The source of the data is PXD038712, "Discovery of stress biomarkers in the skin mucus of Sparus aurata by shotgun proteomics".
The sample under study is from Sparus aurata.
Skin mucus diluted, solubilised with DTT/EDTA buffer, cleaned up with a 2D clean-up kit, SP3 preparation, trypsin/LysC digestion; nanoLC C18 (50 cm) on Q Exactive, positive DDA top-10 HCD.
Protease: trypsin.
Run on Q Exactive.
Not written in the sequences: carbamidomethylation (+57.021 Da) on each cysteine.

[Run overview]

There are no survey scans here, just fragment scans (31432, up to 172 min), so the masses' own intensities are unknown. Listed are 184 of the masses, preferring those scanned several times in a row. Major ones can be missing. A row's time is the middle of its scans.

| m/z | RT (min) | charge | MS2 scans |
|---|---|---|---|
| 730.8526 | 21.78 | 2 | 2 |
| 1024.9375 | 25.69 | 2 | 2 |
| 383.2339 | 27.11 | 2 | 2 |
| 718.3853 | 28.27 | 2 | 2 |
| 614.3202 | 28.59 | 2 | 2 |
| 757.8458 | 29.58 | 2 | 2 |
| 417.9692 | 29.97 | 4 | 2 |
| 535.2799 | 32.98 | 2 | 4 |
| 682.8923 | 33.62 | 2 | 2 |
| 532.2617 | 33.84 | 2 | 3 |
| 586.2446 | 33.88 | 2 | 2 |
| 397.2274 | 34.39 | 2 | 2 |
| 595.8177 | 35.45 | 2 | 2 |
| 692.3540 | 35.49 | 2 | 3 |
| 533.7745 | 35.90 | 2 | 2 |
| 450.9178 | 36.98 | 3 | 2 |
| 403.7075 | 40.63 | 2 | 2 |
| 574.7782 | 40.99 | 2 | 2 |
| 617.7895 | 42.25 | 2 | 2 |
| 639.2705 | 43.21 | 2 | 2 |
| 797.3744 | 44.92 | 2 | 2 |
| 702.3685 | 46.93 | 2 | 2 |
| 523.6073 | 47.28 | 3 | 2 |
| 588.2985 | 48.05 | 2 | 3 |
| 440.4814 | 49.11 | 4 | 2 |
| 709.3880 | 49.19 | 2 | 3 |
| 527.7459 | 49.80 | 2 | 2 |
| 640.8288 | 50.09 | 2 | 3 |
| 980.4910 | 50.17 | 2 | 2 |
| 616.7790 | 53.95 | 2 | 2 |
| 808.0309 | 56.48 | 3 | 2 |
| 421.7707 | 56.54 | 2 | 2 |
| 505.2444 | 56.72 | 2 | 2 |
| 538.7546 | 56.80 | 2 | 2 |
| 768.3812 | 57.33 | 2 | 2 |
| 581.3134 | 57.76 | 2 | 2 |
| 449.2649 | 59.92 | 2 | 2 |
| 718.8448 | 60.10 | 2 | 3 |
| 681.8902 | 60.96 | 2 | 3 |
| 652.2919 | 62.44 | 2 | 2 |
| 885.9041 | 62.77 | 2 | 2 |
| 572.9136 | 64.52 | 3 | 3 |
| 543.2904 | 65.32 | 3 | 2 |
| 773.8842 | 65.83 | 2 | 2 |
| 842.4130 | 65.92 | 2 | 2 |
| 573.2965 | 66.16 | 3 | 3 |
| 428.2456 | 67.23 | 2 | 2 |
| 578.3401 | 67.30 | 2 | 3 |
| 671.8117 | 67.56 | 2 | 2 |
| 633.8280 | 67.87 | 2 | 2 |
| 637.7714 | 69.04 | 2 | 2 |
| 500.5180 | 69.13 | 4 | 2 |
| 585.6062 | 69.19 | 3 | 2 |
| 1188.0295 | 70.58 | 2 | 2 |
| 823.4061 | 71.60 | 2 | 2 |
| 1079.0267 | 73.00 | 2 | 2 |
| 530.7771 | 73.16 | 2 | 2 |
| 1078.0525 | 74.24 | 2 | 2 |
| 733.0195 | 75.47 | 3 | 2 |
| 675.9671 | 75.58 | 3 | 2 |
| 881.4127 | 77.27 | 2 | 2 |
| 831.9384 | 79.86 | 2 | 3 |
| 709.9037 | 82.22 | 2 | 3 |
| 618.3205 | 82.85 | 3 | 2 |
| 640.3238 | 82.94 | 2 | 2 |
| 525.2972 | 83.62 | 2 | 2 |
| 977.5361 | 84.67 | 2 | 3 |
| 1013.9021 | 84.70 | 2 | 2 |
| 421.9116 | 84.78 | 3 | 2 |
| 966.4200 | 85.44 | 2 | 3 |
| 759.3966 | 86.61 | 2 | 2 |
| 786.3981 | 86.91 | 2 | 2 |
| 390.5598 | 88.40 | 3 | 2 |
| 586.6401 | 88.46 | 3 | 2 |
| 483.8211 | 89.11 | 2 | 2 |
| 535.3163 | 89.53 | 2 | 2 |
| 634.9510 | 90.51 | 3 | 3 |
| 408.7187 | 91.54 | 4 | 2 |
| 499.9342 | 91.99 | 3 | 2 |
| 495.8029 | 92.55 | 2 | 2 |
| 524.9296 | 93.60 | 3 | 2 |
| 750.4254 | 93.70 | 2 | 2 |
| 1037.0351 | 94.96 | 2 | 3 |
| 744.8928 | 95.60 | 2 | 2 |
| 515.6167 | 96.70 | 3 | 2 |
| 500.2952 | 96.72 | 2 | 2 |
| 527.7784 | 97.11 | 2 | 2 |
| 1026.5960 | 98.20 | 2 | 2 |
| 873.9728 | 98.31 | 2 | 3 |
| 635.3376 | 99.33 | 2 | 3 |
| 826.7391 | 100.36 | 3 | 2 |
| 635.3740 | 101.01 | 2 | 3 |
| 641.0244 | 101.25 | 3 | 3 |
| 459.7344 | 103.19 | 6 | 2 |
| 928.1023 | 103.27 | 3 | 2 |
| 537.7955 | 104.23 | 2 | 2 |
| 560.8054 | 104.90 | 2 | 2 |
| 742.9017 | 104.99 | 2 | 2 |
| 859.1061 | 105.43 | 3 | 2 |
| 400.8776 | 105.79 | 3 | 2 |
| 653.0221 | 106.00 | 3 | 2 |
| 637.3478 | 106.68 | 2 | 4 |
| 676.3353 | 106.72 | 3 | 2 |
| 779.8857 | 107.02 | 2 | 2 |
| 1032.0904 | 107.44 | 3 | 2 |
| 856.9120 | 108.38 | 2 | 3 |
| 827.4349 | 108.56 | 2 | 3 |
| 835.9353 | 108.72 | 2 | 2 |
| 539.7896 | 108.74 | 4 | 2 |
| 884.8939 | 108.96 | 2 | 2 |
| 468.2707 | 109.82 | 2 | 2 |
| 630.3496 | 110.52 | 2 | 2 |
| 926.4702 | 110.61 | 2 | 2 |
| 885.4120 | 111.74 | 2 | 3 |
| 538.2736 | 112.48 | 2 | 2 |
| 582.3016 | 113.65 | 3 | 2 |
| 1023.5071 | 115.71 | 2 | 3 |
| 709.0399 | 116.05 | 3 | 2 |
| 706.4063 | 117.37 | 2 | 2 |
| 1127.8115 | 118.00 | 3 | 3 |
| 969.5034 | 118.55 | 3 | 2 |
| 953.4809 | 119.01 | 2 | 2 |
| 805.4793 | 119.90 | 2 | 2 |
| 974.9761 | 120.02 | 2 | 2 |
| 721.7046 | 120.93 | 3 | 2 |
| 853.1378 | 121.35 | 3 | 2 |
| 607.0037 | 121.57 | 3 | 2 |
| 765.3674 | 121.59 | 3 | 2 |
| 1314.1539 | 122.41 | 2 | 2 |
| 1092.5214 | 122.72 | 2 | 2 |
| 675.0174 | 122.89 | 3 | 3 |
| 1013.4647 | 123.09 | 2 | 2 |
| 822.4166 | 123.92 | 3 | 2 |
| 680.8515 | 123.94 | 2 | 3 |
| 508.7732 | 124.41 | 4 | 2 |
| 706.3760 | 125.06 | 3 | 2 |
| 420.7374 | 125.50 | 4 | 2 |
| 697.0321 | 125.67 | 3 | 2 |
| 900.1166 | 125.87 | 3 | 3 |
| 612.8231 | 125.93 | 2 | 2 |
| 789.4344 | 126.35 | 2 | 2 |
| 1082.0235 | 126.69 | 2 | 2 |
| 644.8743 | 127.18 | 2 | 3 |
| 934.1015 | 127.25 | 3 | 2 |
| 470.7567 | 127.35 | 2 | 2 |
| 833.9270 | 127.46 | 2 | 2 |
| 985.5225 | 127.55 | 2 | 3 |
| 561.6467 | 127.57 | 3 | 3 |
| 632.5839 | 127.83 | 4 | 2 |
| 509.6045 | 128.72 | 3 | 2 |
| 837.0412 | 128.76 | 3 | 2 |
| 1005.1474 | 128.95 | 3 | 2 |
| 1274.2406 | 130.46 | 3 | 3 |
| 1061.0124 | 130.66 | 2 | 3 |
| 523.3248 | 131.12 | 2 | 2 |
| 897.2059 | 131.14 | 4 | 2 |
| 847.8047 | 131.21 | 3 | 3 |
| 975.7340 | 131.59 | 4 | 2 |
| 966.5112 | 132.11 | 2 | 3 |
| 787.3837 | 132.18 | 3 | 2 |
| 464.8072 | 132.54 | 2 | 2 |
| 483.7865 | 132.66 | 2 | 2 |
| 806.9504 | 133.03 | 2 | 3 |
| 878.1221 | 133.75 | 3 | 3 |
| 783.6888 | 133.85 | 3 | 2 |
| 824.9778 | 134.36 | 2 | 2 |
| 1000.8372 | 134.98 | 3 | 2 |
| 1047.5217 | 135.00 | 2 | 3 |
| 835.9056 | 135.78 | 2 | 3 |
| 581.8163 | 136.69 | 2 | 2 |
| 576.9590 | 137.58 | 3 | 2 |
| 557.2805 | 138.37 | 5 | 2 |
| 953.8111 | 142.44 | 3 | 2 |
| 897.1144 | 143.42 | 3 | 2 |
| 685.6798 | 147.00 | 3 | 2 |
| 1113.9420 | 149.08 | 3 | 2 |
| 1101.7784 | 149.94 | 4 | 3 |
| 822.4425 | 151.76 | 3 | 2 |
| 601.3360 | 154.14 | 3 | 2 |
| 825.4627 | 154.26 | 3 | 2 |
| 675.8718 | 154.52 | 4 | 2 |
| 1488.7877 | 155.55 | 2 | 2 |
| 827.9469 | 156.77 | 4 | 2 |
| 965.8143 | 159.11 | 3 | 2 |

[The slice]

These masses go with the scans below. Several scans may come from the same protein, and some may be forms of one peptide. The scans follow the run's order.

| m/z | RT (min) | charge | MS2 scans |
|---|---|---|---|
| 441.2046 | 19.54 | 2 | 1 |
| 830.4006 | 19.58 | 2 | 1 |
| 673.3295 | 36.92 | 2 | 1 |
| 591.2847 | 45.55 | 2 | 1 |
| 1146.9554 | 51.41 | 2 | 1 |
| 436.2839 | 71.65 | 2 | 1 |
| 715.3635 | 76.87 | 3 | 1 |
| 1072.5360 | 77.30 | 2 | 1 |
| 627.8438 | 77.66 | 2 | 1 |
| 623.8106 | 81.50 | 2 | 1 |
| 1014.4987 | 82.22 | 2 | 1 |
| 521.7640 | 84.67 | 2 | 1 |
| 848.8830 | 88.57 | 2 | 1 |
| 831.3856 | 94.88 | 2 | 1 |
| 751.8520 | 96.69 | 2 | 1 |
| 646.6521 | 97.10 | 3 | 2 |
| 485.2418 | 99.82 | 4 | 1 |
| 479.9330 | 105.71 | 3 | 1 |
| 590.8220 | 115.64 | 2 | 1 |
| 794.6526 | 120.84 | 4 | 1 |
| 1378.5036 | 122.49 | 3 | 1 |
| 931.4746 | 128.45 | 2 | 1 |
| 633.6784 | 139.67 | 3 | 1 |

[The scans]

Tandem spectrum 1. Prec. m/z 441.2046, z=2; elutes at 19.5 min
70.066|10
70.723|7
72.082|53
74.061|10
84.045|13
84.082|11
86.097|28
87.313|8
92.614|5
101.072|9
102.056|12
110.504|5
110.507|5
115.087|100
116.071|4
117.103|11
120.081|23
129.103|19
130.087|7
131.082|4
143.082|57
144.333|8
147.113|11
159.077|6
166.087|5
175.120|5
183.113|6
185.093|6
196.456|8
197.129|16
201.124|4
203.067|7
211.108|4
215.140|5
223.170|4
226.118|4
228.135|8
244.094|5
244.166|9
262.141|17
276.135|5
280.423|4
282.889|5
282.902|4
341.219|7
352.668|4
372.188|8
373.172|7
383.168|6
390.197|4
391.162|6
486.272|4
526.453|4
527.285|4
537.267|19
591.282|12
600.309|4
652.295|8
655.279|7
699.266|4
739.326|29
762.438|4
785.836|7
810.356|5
Best match: AASDFQDK
Match confidence: high
Protein: Protein disulfide-isomerase (P4HB, A0A671TLY7)
Ion assignments:
m/z 84.045: immonium Q-17
m/z 84.082: immonium K-17
m/z 101.072: immonium Q
m/z 115.087: a2
m/z 120.081: immonium F
m/z 129.103: y1-18
m/z 130.087: y1-17
m/z 131.082: int(AS-28)
m/z 143.082: b2
m/z 147.113: y1
m/z 159.077: int(AS)
m/z 203.067: int(SD)
m/z 244.094: int(QD)
m/z 262.141: y2
m/z 276.135: int(FQ)
m/z 372.188: y3-18
m/z 373.172: y3-17
m/z 390.197: y3
m/z 391.162: int(DFQ)
m/z 537.267: y4
m/z 652.295: y5
m/z 739.326: y6

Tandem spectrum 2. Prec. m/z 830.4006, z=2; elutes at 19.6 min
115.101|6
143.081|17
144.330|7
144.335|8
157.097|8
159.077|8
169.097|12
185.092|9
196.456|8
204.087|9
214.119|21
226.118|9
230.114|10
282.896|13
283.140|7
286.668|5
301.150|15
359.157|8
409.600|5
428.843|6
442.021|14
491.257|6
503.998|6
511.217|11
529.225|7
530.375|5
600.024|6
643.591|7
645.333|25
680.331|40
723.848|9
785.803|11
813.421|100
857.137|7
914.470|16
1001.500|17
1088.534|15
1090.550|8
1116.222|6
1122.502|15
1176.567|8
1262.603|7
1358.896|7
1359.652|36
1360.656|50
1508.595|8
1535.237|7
Best match: AAASPSSSSTPAPASSQR
Match confidence: high
Protein: Lysine-specific demethylase (KDM3B, A0A671VC46)
Ion assignments:
m/z 143.081: b2
m/z 157.097: int(SP-28)
m/z 159.077: int(AS)
m/z 169.097: int(PA)
m/z 185.092: int(SP)
m/z 214.119: b3
m/z 230.114: int(AAS)
m/z 283.140: b4-18
m/z 301.150: b4
m/z 359.157: int(SPSS)
m/z 645.333: y6
m/z 680.331: y14^2
m/z 723.848: y15^2
m/z 813.421: y8
m/z 914.470: y9
m/z 1001.500: y10
m/z 1088.534: y11
m/z 1262.603: y13
m/z 1359.652: y14
m/z 1360.656: y14 13C

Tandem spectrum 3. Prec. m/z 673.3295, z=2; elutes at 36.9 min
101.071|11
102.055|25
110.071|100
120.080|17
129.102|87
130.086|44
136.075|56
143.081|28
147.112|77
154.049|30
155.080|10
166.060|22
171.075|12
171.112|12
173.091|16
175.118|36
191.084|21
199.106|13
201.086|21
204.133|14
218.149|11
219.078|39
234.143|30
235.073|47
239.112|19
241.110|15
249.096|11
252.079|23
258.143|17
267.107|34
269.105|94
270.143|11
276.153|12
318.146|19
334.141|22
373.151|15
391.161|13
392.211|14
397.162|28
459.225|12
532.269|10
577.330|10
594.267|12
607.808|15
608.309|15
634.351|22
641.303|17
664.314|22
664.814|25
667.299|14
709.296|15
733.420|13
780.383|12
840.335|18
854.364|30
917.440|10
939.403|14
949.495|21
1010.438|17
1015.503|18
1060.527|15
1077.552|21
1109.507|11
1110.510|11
Best match: MHQSEVGPFVSK
Match confidence: high
Protein: AU RNA binding protein/enoyl-CoA hydratase (AUH, A0A671Y2S1)
Ion assignments:
m/z 101.071: immonium Q
m/z 102.055: immonium E
m/z 110.071: immonium H
m/z 120.080: immonium F
m/z 129.102: y1-18
m/z 130.086: y1-17
m/z 147.112: y1
m/z 234.143: y2
m/z 241.110: a2
m/z 269.105: b2
m/z 397.162: b3
m/z 577.330: y5
m/z 607.808: y11^2
m/z 608.309: y11^2 13C
m/z 634.351: y6
m/z 664.814: precursor-17^2
m/z 733.420: y7
m/z 949.495: y9
m/z 1060.527: y10-17
m/z 1077.552: y10
Probable co-eluting peptide: SM(+15.99)VAVMDSDSTGK (2+), giving y2 204.133, b2 235.073, b3 334.141, y4 392.211, y6 594.267, y7 709.296, y8 840.335, y9 939.403, y10 1010.438, y11 1109.507

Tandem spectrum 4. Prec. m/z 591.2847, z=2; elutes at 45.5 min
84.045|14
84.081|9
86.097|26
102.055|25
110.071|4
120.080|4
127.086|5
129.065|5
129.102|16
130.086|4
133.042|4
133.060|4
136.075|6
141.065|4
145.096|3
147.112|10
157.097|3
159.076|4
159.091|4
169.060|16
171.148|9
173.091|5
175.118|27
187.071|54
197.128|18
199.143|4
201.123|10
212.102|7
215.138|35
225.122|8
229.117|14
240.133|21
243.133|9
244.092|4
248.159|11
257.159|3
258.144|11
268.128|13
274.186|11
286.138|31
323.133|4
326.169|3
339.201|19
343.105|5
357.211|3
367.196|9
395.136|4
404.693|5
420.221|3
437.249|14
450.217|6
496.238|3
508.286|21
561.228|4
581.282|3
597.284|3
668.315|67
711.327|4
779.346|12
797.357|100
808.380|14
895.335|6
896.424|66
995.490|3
Best match: EIEPNFSDTK via the M+2 peak
Match confidence: fairly high
Protein: Arpin (ARPIN, A0A671VWE3)
Ion assignments:
m/z 84.045: immonium E-18
m/z 84.081: immonium K-17
m/z 86.097: immonium L/I
m/z 102.055: a1
m/z 120.080: immonium F
m/z 129.102: y1-18
m/z 130.086: y1-17
m/z 147.112: y1
m/z 215.138: a2
m/z 225.122: b2-18
m/z 243.133: b2
m/z 248.159: y2
m/z 404.693: y7^2
m/z 450.217: y4
m/z 597.284: y5
m/z 711.327: y6
m/z 808.380: y7

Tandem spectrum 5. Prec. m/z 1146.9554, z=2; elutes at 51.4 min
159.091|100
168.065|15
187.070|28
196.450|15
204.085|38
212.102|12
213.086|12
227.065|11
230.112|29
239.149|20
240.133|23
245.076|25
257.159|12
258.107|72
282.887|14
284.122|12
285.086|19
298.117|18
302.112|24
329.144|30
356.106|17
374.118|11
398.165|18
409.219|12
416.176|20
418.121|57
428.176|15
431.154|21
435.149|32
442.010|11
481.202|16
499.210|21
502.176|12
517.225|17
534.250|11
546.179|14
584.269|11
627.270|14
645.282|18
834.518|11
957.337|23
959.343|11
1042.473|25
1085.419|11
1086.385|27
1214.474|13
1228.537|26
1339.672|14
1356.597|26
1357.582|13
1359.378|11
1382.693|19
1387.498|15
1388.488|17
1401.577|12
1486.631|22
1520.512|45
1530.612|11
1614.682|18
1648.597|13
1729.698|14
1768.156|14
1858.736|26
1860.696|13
Best match: ADAASTQKPGDGEGAEEDEWDD
Match confidence: high
Protein: Arpin (ARPIN, A0A671VWE3)
Ion assignments:
m/z 159.091: immonium W
m/z 187.070: b2
m/z 227.065: int(ED-18)
m/z 230.112: a3
m/z 245.076: int(ED)
m/z 257.159: int(QK)
m/z 258.107: b3
m/z 302.112: int(WD)
m/z 329.144: b4
m/z 356.106: int(EED-18)
m/z 374.118: int(EED)
m/z 398.165: b5-18
m/z 416.176: b5
m/z 431.154: int(DEW)
m/z 435.149: y3
m/z 499.210: b6-18
m/z 517.225: b6
m/z 546.179: y4-18
m/z 627.270: b7-18
m/z 645.282: b7
m/z 1042.473: b11
m/z 1228.537: b13
m/z 1356.597: b15
m/z 1520.512: y14
m/z 1614.682: b17
m/z 1729.698: b18
m/z 1858.736: b19
m/z 1860.696: y17-17

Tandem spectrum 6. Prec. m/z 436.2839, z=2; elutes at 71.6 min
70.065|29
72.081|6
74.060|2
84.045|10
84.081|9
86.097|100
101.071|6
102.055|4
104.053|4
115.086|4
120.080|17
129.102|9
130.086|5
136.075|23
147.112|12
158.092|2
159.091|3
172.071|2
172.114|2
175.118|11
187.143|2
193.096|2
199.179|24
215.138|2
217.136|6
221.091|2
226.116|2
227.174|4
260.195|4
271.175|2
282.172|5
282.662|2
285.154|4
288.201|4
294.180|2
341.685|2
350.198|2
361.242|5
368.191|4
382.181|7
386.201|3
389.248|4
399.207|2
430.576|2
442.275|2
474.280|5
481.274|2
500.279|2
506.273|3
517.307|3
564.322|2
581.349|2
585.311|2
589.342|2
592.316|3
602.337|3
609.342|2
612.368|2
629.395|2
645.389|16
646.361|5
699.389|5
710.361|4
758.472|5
Best match: LLGNITLK
Match confidence: high
Protein: non-specific serine/threonine protein kinase (zmp:0000000881, A0A671Y3S1)
Ion assignments:
m/z 74.060: immonium T
m/z 84.081: immonium K-17
m/z 86.097: immonium L/I
m/z 129.102: y1-18
m/z 130.086: y1-17
m/z 147.112: y1
m/z 172.071: int(GN)
m/z 187.143: int(IT-28)
m/z 199.179: a2
m/z 215.138: int(IT)
m/z 227.174: b2
m/z 260.195: y2
m/z 285.154: int(LGN)
m/z 361.242: y3
m/z 386.201: int(GNIT)
m/z 612.368: b6
m/z 645.389: y6
m/z 758.472: y7

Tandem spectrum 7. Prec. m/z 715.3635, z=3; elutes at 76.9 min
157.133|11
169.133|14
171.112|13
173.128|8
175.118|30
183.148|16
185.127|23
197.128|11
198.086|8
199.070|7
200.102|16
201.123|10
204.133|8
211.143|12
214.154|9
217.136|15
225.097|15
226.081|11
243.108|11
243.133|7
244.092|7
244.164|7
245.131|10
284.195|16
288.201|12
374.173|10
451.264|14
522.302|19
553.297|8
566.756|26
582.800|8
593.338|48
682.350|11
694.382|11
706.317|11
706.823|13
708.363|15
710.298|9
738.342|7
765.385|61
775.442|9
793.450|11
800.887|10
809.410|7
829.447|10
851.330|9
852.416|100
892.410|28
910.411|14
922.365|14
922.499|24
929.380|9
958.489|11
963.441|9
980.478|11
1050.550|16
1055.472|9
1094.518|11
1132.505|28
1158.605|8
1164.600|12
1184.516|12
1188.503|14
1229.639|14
Best match: LGLVSHSVEQNQSGDAAYLR
Match confidence: high
Protein: AU RNA binding protein/enoyl-CoA hydratase (AUH, A0A671Y2S1)
Ion assignments:
m/z 171.112: b2
m/z 175.118: y1
m/z 225.097: int(SH)
m/z 243.108: int(QN)
m/z 244.092: int(GDA)
m/z 284.195: b3
m/z 288.201: y2
m/z 451.264: y3
m/z 522.302: y4
m/z 582.800: b11^2
m/z 593.338: y5
m/z 694.382: b7
m/z 708.363: y6
m/z 765.385: y7
m/z 775.442: b8-18
m/z 793.450: b8
m/z 852.416: y8
m/z 922.499: b9
m/z 963.441: y9-17
m/z 980.478: y9
m/z 1050.550: b10
m/z 1094.518: y10
m/z 1164.600: b11

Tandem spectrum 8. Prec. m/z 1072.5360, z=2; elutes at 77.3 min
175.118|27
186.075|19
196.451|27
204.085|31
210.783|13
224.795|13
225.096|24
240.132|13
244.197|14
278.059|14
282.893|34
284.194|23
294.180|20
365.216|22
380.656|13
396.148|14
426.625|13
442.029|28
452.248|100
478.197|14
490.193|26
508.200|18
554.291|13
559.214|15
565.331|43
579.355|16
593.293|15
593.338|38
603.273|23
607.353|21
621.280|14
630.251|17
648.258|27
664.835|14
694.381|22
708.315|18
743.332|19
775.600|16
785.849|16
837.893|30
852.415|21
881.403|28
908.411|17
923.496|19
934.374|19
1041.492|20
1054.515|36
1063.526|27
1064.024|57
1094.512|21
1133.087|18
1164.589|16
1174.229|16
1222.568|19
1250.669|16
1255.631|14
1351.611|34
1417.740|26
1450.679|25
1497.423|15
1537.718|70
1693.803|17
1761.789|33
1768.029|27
The same neutral mass as scan 7, in a different charge state and at about the same time. Recurring here: that scan's b3, b7, b11, y1, y5, y8 and y10.
Best match: LGLVSHSVEQNQSGDAAYLR
Match confidence: high
Protein: AU RNA binding protein/enoyl-CoA hydratase (AUH, A0A671Y2S1)
Ion assignments:
m/z 175.118: y1
m/z 284.194: b3
m/z 579.355: a6
m/z 593.338: y5
m/z 603.273: y11-17^2
m/z 607.353: b6
m/z 694.381: b7
m/z 837.893: y15^2
m/z 852.415: y8
m/z 881.403: y16^2
m/z 1063.526: precursor-18^2
m/z 1064.024: precursor-17^2
m/z 1094.512: y10
m/z 1164.589: b11
m/z 1222.568: y11
m/z 1351.611: y12
m/z 1450.679: y13
m/z 1537.718: y14
m/z 1693.803: b17
m/z 1761.789: y16

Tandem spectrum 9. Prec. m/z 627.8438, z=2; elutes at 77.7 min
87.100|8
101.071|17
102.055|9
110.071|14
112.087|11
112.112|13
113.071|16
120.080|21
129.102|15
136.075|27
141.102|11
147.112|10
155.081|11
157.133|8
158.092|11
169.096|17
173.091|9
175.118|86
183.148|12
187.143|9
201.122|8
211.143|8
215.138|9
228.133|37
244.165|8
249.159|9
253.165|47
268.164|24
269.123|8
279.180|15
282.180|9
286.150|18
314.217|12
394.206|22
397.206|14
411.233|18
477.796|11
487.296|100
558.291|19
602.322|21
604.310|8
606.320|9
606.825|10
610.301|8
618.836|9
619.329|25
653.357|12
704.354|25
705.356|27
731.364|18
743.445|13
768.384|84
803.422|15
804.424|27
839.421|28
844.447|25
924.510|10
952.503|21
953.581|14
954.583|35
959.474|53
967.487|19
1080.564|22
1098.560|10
Best match: (-17.03)-QLARRCAQLR
Match confidence: fairly high
Protein: Gem-associated protein 2 (gemin2, A0A671XAD4)
Ion assignments:
m/z 101.071: immonium Q
m/z 112.087: immonium R-17
m/z 158.092: y1-17
m/z 175.118: y1
m/z 268.164: a3
m/z 487.296: y4
m/z 618.836: precursor-18^2
m/z 619.329: precursor-17^2
m/z 768.384: b6
m/z 803.422: y6
m/z 839.421: b7
m/z 967.487: b8
m/z 1080.564: b9

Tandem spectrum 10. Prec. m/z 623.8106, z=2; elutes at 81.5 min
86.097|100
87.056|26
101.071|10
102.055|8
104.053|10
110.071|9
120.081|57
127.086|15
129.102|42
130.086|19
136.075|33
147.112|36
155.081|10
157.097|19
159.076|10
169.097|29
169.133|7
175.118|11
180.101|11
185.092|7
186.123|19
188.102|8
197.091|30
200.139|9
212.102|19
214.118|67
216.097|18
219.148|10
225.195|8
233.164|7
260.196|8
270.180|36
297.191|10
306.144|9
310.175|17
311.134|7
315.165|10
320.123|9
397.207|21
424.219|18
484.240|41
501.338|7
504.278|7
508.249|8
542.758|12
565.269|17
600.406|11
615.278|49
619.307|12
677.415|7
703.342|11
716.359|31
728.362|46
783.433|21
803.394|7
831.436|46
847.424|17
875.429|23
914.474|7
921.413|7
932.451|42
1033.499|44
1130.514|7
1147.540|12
Best match: VNTGFLMSSYK
Match confidence: high
Protein: Arpin (ARPIN, A0A671VWE3)
Ion assignments:
m/z 86.097: immonium L/I
m/z 87.056: immonium N
m/z 104.053: immonium M
m/z 120.081: immonium F
m/z 129.102: y1-18
m/z 130.086: y1-17
m/z 136.075: immonium Y
m/z 147.112: y1
m/z 159.076: int(TG)
m/z 186.123: a2
m/z 188.102: int(NT-28)
m/z 197.091: b2-17
m/z 214.118: b2
m/z 216.097: int(NT)
m/z 306.144: int(TGF)
m/z 310.175: y2
m/z 315.165: b3
m/z 397.207: y3
m/z 484.240: y4
m/z 508.249: y9-18^2
m/z 565.269: y10-18^2
m/z 615.278: y5
m/z 728.362: y6
m/z 875.429: y7
m/z 932.451: y8
m/z 1033.499: y9
m/z 1130.514: y10-17
m/z 1147.540: y10

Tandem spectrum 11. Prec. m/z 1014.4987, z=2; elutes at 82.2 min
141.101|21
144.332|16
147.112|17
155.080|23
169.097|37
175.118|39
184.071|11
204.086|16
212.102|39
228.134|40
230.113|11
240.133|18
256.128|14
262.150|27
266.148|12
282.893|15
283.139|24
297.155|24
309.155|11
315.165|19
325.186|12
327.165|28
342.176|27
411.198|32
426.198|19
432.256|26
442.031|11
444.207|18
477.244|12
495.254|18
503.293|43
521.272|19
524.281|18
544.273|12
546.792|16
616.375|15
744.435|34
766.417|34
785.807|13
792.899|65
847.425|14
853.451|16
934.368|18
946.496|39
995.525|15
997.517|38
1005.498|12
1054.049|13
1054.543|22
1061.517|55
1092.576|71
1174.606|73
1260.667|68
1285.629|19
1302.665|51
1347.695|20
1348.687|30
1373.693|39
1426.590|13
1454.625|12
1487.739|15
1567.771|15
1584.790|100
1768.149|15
Best match: LNSEPNAQLDSDQIAGLSR
Match confidence: high
Protein: Cordon-bleu WH2 repeat protein like 1 (COBLL1, A0A671XJD6)
Ion assignments:
m/z 175.118: y1
m/z 212.102: int(PN)
m/z 228.134: b2
m/z 262.150: y2
m/z 283.139: int(PNA)
m/z 297.155: b3-18
m/z 315.165: b3
m/z 411.198: int(PNAQ)
m/z 426.198: b4-18
m/z 432.256: y4
m/z 444.207: b4
m/z 503.293: y5
m/z 524.281: int(PNAQL)
m/z 616.375: y6
m/z 744.435: y7
m/z 792.899: y15^2
m/z 946.496: y9
m/z 1005.498: precursor-18^2
m/z 1061.517: y10
m/z 1174.606: y11
m/z 1285.629: y12-17
m/z 1302.665: y12
m/z 1373.693: y13
m/z 1487.739: y14
m/z 1567.771: y15-17
m/z 1584.790: y15

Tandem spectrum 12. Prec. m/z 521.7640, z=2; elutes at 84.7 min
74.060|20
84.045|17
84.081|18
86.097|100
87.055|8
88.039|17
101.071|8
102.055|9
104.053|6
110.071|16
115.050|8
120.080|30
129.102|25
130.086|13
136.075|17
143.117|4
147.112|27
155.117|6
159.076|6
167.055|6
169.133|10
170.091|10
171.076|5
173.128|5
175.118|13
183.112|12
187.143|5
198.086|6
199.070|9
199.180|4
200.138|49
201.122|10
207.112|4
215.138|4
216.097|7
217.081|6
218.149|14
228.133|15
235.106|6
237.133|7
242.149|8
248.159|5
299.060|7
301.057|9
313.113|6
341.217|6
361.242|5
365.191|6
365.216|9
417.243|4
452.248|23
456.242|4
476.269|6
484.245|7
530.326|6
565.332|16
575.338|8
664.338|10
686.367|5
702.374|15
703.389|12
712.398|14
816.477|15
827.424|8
Best match: GGTDFISFAK
Match confidence: high
Protein: Deoxyribonuclease-2-alpha (dnase2, A0A671WFH6)
Ion assignments:
m/z 74.060: immonium T
m/z 84.081: immonium K-17
m/z 86.097: immonium L/I
m/z 87.055: a2
m/z 88.039: immonium D
m/z 115.050: b2
m/z 120.080: immonium F
m/z 129.102: y1-18
m/z 130.086: y1-17
m/z 147.112: y1
m/z 198.086: b3-18
m/z 200.138: y2-18
m/z 201.122: y2-17
m/z 216.097: b3
m/z 218.149: y2
m/z 313.113: b4-18
m/z 365.216: y3
m/z 452.248: y4
m/z 484.245: y9-18^2
m/z 565.332: y5
m/z 712.398: y6
m/z 827.424: y7
Probable co-eluting peptide: NLLQVDLTK (2+), giving b2 228.133, y2 248.159, b3 341.217, y3 361.242, y4 476.269, y5 575.338, y7 816.477

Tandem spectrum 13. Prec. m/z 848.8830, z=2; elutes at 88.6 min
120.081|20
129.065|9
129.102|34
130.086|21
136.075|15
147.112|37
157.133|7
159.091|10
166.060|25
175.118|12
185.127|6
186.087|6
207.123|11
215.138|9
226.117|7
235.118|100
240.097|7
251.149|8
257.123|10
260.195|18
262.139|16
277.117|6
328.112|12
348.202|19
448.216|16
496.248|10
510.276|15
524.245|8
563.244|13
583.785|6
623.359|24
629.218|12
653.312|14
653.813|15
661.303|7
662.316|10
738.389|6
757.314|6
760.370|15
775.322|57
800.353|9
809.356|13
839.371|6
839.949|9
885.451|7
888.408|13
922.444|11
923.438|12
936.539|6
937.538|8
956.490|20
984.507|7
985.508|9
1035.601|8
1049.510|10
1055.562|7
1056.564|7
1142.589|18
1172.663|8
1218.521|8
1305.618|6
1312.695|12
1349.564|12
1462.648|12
Best match: PHLMSQDIPDDWDK
Match confidence: high
Protein: Protein disulfide-isomerase (P4HB, A0A671TLY7)
Ion assignments:
m/z 129.102: y1-18
m/z 130.086: y1-17
m/z 147.112: y1
m/z 159.091: immonium W
m/z 207.123: a2
m/z 235.118: b2
m/z 251.149: int(HL)
m/z 262.139: y2
m/z 328.112: int(PDD)
m/z 348.202: b3
m/z 448.216: y3
m/z 563.244: y4
m/z 629.218: int(PDDWD)
m/z 757.314: y6-18
m/z 775.322: y6
m/z 800.353: y13^2
m/z 809.356: b7
m/z 888.408: y7
m/z 922.444: b8
m/z 1218.521: y10
m/z 1349.564: y11
m/z 1462.648: y12

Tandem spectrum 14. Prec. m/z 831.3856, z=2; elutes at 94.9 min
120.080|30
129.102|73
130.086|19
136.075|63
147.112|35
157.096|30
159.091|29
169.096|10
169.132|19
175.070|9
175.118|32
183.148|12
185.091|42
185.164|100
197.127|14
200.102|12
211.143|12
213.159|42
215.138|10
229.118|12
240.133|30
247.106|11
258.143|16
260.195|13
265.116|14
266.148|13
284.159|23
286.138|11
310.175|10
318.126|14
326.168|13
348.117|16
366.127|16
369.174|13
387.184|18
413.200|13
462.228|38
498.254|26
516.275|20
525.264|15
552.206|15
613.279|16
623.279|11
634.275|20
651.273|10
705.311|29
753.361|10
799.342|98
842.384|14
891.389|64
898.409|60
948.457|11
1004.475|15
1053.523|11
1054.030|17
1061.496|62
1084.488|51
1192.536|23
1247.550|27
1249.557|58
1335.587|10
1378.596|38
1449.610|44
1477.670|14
Best match: SPVEGMGIWAGDSAER
Match confidence: high
Protein: Lysine-specific demethylase (KDM3B, A0A671VC46)
Ion assignments:
m/z 157.096: a2
m/z 159.091: immonium W
m/z 175.118: y1
m/z 185.091: b2
m/z 266.148: b3-18
m/z 284.159: b3
m/z 286.138: int(VEG)
m/z 326.168: int(PVE)
m/z 413.200: b4
m/z 462.228: y4
m/z 634.275: y6
m/z 705.311: y7
m/z 753.361: b8-18
m/z 891.389: y8
m/z 1004.475: y9
m/z 1061.496: y10
m/z 1192.536: y11
m/z 1249.557: y12
m/z 1378.596: y13
m/z 1477.670: y14

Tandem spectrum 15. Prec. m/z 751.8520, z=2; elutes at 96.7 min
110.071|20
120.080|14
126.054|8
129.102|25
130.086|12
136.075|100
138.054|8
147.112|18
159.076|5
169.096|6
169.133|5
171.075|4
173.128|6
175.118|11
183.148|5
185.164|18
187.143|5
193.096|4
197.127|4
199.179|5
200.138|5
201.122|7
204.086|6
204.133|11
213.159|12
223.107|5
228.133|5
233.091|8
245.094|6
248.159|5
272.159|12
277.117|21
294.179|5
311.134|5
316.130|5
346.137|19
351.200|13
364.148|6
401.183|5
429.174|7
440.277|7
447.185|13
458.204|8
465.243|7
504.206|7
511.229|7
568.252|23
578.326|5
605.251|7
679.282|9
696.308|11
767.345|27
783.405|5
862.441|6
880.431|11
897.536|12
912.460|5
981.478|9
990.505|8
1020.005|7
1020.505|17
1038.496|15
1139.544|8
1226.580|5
Best match: (+42.01)-AYSTGTLAQGCFGK
Match confidence: high
Protein: non-specific serine/threonine protein kinase (zmp:0000000881, A0A671Y3S1)
Ion assignments:
m/z 120.080: immonium F
m/z 129.102: y1-18
m/z 130.086: y1-17
m/z 136.075: immonium Y
m/z 147.112: y1
m/z 159.076: int(TG)
m/z 204.133: y2
m/z 272.159: int(GTL)
m/z 277.117: b2
m/z 346.137: b3-18
m/z 351.200: y3
m/z 364.148: b3
m/z 447.185: b4-18
m/z 504.206: b5-18
m/z 511.229: y4
m/z 568.252: y5
m/z 605.251: b6-18
m/z 679.282: y6-17
m/z 696.308: y6
m/z 767.345: y7
m/z 880.431: y8
m/z 981.478: y9
m/z 1038.496: y10
m/z 1139.544: y11
m/z 1226.580: y12

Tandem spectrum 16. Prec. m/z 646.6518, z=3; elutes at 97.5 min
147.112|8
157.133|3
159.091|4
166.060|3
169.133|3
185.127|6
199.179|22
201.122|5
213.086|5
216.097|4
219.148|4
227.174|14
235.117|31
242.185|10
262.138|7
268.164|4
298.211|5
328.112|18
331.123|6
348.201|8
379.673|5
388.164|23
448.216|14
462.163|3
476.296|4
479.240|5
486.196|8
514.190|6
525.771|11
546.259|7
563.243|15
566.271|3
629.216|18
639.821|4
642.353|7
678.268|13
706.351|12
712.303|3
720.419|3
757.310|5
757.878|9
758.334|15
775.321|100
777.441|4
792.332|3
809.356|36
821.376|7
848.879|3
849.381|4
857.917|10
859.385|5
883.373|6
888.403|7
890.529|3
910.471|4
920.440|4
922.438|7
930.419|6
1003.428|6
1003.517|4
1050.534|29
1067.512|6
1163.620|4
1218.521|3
Relative to scan 13, the neutral mass is about 241.18 Da heavier. Recurring here: scan 13's y1, y2, y3, y4, y6, y7 and y10. Moved by the same mass: that scan's b2 to 476.296 (b4 here), b7 to 1050.534 (b9 here), b8 to 1163.620 (b10 here).
Best match: LKPHLMSQDIPDDWDK
Match confidence: high
Protein: Protein disulfide-isomerase (P4HB, A0A671TLY7)
Ion assignments:
m/z 147.112: y1
m/z 159.091: immonium W
m/z 213.086: int(PD)
m/z 216.097: y3-17^2
m/z 235.117: int(PH)
m/z 242.185: b2
m/z 262.138: y2
m/z 328.112: int(PDD)
m/z 331.123: y5-17^2
m/z 348.201: int(PHL)
m/z 388.164: y6^2
m/z 448.216: y3
m/z 462.163: int(MSQD)
m/z 476.296: b4
m/z 479.240: int(PHLM)
m/z 514.190: int(PDDW)
m/z 525.771: b9^2
m/z 563.243: y4
m/z 566.271: int(PHLMS)
m/z 629.216: int(PDDWD)
m/z 678.268: y5
m/z 720.419: b6
m/z 757.310: y6-18
m/z 775.321: y6
m/z 848.879: y14^2
m/z 849.381: y14^2 13C
m/z 888.403: y7
m/z 1003.428: y8
m/z 1050.534: b9
m/z 1163.620: b10
m/z 1218.521: y10

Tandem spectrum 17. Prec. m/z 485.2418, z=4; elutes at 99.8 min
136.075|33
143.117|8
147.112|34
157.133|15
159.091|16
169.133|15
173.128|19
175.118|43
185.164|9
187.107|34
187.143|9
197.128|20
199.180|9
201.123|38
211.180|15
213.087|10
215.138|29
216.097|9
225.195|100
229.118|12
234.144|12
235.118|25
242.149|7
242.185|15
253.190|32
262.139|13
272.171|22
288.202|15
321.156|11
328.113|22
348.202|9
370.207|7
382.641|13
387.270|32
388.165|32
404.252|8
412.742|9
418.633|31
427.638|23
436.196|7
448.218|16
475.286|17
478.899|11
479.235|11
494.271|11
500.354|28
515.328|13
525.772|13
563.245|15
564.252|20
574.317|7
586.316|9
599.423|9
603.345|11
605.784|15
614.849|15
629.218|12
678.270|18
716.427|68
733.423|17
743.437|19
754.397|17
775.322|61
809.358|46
The same neutral mass as scan 16, in a different charge state, but 2 min later. The peaks in common include that scan's b9^2, y1, y2, y3, y4, y5, y6 and y6^2.
Best match: LKPHLMSQDIPDDWDK
Match confidence: high
Protein: Protein disulfide-isomerase (P4HB, A0A671TLY7)
Ion assignments:
m/z 147.112: y1
m/z 159.091: immonium W
m/z 216.097: y3-17^2
m/z 242.185: b2
m/z 262.139: y2
m/z 388.165: y6^2
m/z 436.196: y7-17^2
m/z 448.218: y3
m/z 525.772: b9^2
m/z 563.245: y4
m/z 678.270: y5
m/z 775.322: y6

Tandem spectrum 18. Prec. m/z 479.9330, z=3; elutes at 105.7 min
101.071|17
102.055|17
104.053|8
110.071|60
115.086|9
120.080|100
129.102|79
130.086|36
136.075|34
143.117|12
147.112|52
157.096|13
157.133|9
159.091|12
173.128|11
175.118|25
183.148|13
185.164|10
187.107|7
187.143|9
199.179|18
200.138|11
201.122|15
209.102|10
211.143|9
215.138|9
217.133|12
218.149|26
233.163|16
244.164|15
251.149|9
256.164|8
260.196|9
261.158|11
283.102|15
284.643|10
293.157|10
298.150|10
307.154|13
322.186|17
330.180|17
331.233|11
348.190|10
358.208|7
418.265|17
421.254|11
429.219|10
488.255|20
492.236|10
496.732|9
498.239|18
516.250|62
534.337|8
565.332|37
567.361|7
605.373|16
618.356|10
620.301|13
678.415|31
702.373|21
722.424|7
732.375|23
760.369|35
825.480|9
Best match: TRGNSPFIFSLAK
Match confidence: high
Protein: Arpin (ARPIN, A0A671VWE3)
Ion assignments:
m/z 120.080: immonium F
m/z 129.102: y1-18
m/z 130.086: y1-17
m/z 147.112: y1
m/z 200.138: y2-18
m/z 201.122: y2-17
m/z 218.149: y2
m/z 298.150: b3-17
m/z 307.154: b6^2
m/z 330.180: int(IFS-18)
m/z 331.233: y3
m/z 348.190: int(IFS)
m/z 358.208: int(PFI)
m/z 418.265: y4
m/z 429.219: b4
m/z 488.255: a5
m/z 498.239: b5-18
m/z 516.250: b5
m/z 565.332: y5
m/z 678.415: y6
m/z 732.375: a7
m/z 760.369: b7
m/z 825.480: y7

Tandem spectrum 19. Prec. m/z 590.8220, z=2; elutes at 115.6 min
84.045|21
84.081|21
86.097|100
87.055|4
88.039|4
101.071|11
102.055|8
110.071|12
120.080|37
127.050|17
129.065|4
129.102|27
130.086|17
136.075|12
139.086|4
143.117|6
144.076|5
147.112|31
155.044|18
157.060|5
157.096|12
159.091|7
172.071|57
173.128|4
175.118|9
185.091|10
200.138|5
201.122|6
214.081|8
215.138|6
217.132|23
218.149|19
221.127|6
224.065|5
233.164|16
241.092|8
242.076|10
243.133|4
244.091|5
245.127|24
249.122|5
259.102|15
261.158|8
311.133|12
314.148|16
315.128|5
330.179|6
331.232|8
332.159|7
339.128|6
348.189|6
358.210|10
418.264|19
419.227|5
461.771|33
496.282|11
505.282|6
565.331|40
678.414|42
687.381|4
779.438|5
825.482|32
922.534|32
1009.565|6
Relative to scan 18, this peptide measures about 257.15 Da lighter. Shared peaks include that scan's y1, y2, y3, y4, y5, y6 and y7. Shifted by that mass: that scan's b4 to 172.071 (b2 here), b5 to 259.102 (b3 here).
Best match: GNSPFIFSLAK
Match confidence: high
Protein: Arpin (ARPIN, A0A671VWE3)
Ion assignments:
m/z 84.081: immonium K-17
m/z 86.097: immonium L/I
m/z 87.055: immonium N
m/z 120.080: immonium F
m/z 129.102: y1-18
m/z 130.086: y1-17
m/z 144.076: a2
m/z 147.112: y1
m/z 155.044: b2-17
m/z 157.096: int(SP-28)
m/z 172.071: b2
m/z 185.091: int(SP)
m/z 200.138: y2-18
m/z 201.122: y2-17
m/z 217.132: int(PF-28)
m/z 218.149: y2
m/z 233.164: int(FI-28)
m/z 241.092: b3-18
m/z 242.076: b3-17
m/z 245.127: int(PF)
m/z 259.102: b3
m/z 261.158: int(FI)
m/z 314.148: int(SPF-18)
m/z 330.179: int(IFS-18)
m/z 331.232: y3
m/z 332.159: int(SPF)
m/z 339.128: b4-17
m/z 348.189: int(IFS)
m/z 358.210: int(PFI)
m/z 418.264: y4
m/z 419.227: int(FSLA)
m/z 461.771: y8^2
m/z 496.282: y9-18^2
m/z 505.282: y9^2
m/z 565.331: y5
m/z 678.414: y6
m/z 825.482: y7
m/z 922.534: y8
m/z 1009.565: y9

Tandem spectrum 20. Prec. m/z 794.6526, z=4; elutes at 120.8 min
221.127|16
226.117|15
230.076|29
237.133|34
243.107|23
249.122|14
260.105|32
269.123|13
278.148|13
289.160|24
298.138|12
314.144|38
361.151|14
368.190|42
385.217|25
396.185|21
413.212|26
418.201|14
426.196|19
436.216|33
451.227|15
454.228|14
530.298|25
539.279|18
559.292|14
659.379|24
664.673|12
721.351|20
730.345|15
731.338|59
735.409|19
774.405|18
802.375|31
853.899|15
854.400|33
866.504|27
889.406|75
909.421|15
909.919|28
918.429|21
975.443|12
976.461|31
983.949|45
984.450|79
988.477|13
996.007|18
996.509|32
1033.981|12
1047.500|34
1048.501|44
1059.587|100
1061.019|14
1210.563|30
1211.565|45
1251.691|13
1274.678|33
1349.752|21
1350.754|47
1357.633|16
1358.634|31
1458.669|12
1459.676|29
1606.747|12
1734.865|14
Best match: WATAAGATLLDEHGNLLPPTASVSAGDNQAAR
Match confidence: low
Protein: UDP-N-acetylglucosamine pyrophosphorylase 1, like 1 (UAP1L1, A0A671YFM0), if the peptide is right
Ion assignments:
m/z 559.292: y5
m/z 721.351: y15^2
m/z 730.345: b8
m/z 731.338: y7
m/z 802.375: y8
m/z 889.406: y9
m/z 988.477: y10
m/z 1734.865: b17
Probable co-eluting peptide: AGANVMQTFTFYASDDKLENR (3+), giving y2 289.160, b4 314.144, b5 413.212, y3 418.201, y5 659.379, y6 774.405, y8 976.461, y9 1047.500, y10 1210.563, y11 1357.633, y12 1458.669

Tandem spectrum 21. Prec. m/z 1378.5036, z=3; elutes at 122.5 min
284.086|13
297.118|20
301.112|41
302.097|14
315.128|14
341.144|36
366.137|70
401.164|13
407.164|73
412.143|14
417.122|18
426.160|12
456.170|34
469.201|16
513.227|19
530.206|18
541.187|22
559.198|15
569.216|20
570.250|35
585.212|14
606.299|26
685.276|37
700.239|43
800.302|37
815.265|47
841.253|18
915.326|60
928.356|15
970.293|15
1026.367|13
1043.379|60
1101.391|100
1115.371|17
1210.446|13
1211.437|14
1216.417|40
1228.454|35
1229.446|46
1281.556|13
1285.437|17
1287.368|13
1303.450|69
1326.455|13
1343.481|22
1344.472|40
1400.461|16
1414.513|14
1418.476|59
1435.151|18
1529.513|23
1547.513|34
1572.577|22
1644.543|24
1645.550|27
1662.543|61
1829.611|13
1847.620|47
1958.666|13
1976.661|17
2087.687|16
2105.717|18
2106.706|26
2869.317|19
Best match: DGGAPAGDDEDDLDADDLDGVEEGQDEDSDGEDDDGHDEL
Match confidence: high
Protein: Protein disulfide-isomerase (P4HB, A0A671TLY7)
Ion assignments:
m/z 297.118: int(EGQ-18)
m/z 301.112: b4
m/z 302.097: int(DAD)
m/z 315.128: int(EGQ)
m/z 341.144: int(PAGD)
m/z 401.164: int(DLDG)
m/z 417.122: int(GDDE)
m/z 456.170: int(PAGDD)
m/z 469.201: b6
m/z 513.227: y4
m/z 570.250: y5
m/z 585.212: int(PAGDDE)
m/z 685.276: y6
m/z 800.302: y7
m/z 915.326: y8
m/z 1026.367: y9-18
m/z 1101.391: y10
m/z 1115.371: b12
m/z 1210.446: b13-18
m/z 1216.417: y11
m/z 1228.454: b13
m/z 1285.437: y12-18
m/z 1303.450: y12
m/z 1343.481: b14
m/z 1400.461: y13-18
m/z 1414.513: b15
m/z 1418.476: y13
m/z 1529.513: y14-18
m/z 1547.513: y14
m/z 1644.543: y15-18
m/z 1645.550: y15-18 13C
m/z 1662.543: y15
m/z 1829.611: y17-18
m/z 1847.620: y17
m/z 1958.666: y18-18
m/z 1976.661: y18
m/z 2087.687: y19-18
m/z 2105.717: y19
m/z 2106.706: y19 13C

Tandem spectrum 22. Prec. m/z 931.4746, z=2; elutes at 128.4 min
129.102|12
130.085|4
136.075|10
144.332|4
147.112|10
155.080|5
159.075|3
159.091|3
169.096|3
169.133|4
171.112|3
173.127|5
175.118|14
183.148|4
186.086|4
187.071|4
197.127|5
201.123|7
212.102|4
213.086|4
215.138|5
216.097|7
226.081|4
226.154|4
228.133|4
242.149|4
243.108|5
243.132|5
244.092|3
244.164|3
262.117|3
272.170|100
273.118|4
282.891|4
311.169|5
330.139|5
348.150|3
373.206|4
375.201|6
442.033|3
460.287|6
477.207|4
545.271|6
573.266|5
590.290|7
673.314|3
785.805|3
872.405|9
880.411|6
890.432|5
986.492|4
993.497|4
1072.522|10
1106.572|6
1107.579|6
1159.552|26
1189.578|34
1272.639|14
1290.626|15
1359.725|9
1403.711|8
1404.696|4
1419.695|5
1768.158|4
Best match: ISQNFLSSINEEIDPR
Match confidence: fairly high
Protein: ABR activator of RhoGEF and GTPase (ABR, A0A671YJU5)
Ion assignments:
m/z 173.127: a2
m/z 175.118: y1
m/z 201.123: b2
m/z 213.086: int(DP)
m/z 215.138: int(EI-28)
m/z 216.097: int(SQ)
m/z 226.081: int(NE-18)
m/z 228.133: int(IN)
m/z 243.108: int(QN)
m/z 243.132: int(EI)
m/z 244.092: int(NE)
m/z 262.117: int(NF)
m/z 272.170: y2
m/z 311.169: b3-18
m/z 330.139: int(SQN)
m/z 375.201: int(NFL)
m/z 477.207: int(SQNF)
m/z 573.266: b5-17
m/z 590.290: b5
m/z 872.405: y7
m/z 1072.522: y9
m/z 1159.552: y10
m/z 1272.639: y11
m/z 1419.695: y12
Probable co-eluting peptide: DASGQLTPTTWEDALTR (2+), giving b2 187.071, y4 460.287, b7 673.314, y7 890.432, y10 1189.578, y11 1290.626, y12 1403.711

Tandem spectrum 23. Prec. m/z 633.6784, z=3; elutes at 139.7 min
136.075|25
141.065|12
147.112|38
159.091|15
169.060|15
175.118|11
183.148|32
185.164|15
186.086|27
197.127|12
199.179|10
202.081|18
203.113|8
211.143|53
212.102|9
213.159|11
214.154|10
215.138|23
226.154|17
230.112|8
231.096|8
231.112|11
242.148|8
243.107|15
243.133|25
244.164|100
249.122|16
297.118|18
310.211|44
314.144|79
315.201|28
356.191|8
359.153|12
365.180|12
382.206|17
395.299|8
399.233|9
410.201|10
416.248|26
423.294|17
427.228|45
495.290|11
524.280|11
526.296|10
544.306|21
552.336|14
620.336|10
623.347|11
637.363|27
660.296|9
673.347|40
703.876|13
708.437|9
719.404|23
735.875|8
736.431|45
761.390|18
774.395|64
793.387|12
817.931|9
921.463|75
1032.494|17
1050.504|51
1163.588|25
Best match: ANQLPLVIEFTEQTAPK
Match confidence: high
Protein: Protein disulfide-isomerase (P4HB, A0A671TLY7)
Ion assignments:
m/z 147.112: y1
m/z 169.060: b2-17
m/z 183.148: int(LP-28)
m/z 185.164: int(LV-28)
m/z 186.086: b2
m/z 211.143: int(LP)
m/z 212.102: int(QT-18)
m/z 213.159: int(LV)
m/z 214.154: int(QL-28)
m/z 215.138: int(IE-28)
m/z 226.154: y2-18
m/z 230.112: int(QT)
m/z 231.096: int(TE)
m/z 231.112: int(FT-18)
m/z 242.148: int(QL)
m/z 243.107: int(NQ)
m/z 243.133: int(IE)
m/z 244.164: y2
m/z 249.122: int(FT)
m/z 297.118: b3-17
m/z 310.211: int(PLV)
m/z 314.144: b3
m/z 315.201: y3
m/z 356.191: int(NQL)
m/z 359.153: int(TEQ)
m/z 399.233: a4
m/z 410.201: b4-17
m/z 416.248: y4
m/z 423.294: int(LPLV)
m/z 427.228: b4
m/z 524.280: b5
m/z 526.296: y5-18
m/z 544.306: y5
m/z 552.336: int(PLVIE)
m/z 620.336: b6-17
m/z 637.363: b6
m/z 673.347: y6
m/z 708.437: a7
m/z 719.404: b7-17
m/z 736.431: b7
m/z 774.395: y7
m/z 921.463: y8
m/z 1032.494: y9-18
m/z 1050.504: y9
m/z 1163.588: y10

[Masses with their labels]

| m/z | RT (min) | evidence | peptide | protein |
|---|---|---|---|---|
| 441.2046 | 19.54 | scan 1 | AASDFQDK | P4HB |
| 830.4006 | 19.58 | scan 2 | AAASPSSSSTPAPASSQR | KDM3B |
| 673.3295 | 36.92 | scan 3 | MHQSEVGPFVSK | AUH |
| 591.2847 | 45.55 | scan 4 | EIEPNFSDTK via the M+2 peak | ARPIN |
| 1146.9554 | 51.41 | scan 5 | ADAASTQKPGDGEGAEEDEWDD | ARPIN |
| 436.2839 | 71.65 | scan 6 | LLGNITLK | non-specific serine/threonine protein kinase (A0A671Y3S1) |
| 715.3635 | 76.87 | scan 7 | LGLVSHSVEQNQSGDAAYLR | AUH |
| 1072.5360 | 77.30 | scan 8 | LGLVSHSVEQNQSGDAAYLR | AUH |
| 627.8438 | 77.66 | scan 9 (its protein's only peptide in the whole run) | (-17.03)-QLARRCAQLR | gemin2 (rests on one peptide) |
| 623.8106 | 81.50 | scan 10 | VNTGFLMSSYK | ARPIN |
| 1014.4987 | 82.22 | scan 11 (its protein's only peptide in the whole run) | LNSEPNAQLDSDQIAGLSR | COBLL1 (rests on one peptide) |
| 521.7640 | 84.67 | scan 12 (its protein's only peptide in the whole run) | GGTDFISFAK | dnase2 (rests on one peptide) |
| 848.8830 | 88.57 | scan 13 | PHLMSQDIPDDWDK | P4HB |
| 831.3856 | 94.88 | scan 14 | SPVEGMGIWAGDSAER | KDM3B |
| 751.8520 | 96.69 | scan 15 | (+42.01)-AYSTGTLAQGCFGK | non-specific serine/threonine protein kinase (A0A671Y3S1) |
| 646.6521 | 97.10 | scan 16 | LKPHLMSQDIPDDWDK | P4HB |
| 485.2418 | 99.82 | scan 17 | LKPHLMSQDIPDDWDK | P4HB |
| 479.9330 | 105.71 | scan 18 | TRGNSPFIFSLAK | ARPIN |
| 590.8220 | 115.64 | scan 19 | GNSPFIFSLAK | ARPIN |
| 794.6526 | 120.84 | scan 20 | WATAAGATLLDEHGNLLPPTASVSAGDNQAAR (uncertain) | UAP1L1, if the peptide is right |
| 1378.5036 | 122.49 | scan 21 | DGGAPAGDDEDDLDADDLDGVEEGQDEDSDGEDDDGHDEL | P4HB |
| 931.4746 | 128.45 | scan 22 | ISQNFLSSINEEIDPR | ABR |
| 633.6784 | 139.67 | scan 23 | ANQLPLVIEFTEQTAPK | P4HB |

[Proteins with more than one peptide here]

- Scans 1, 13, 16, 17, 21 and 23: 5 peptides of Protein disulfide-isomerase (P4HB, A0A671TLY7). These scans cover residues 229-245, 262-269, 349-364 and 474-513 of its 513 residues.
- Scans 2 and 14: 2 peptides of Lysine-specific demethylase (KDM3B, A0A671VC46). These scans cover residues 312-327 and 750-767 of its 1791 residues.
- Scans 3, 7 and 8: 2 peptides of AU RNA binding protein/enoyl-CoA hydratase (AUH, A0A671Y2S1). These scans cover residues 139-150 and 241-260 of its 329 residues.
- Scans 4, 5, 10, 18 and 19: 5 peptides of Arpin (ARPIN, A0A671VWE3). These scans cover residues 80-89, 91-101, 162-174 and 204-225 of its 225 residues.
- Scans 6 and 15: 2 peptides of non-specific serine/threonine protein kinase (zmp:0000000881, A0A671Y3S1). These scans cover residues 2-15 and 59-66 of its 494 residues.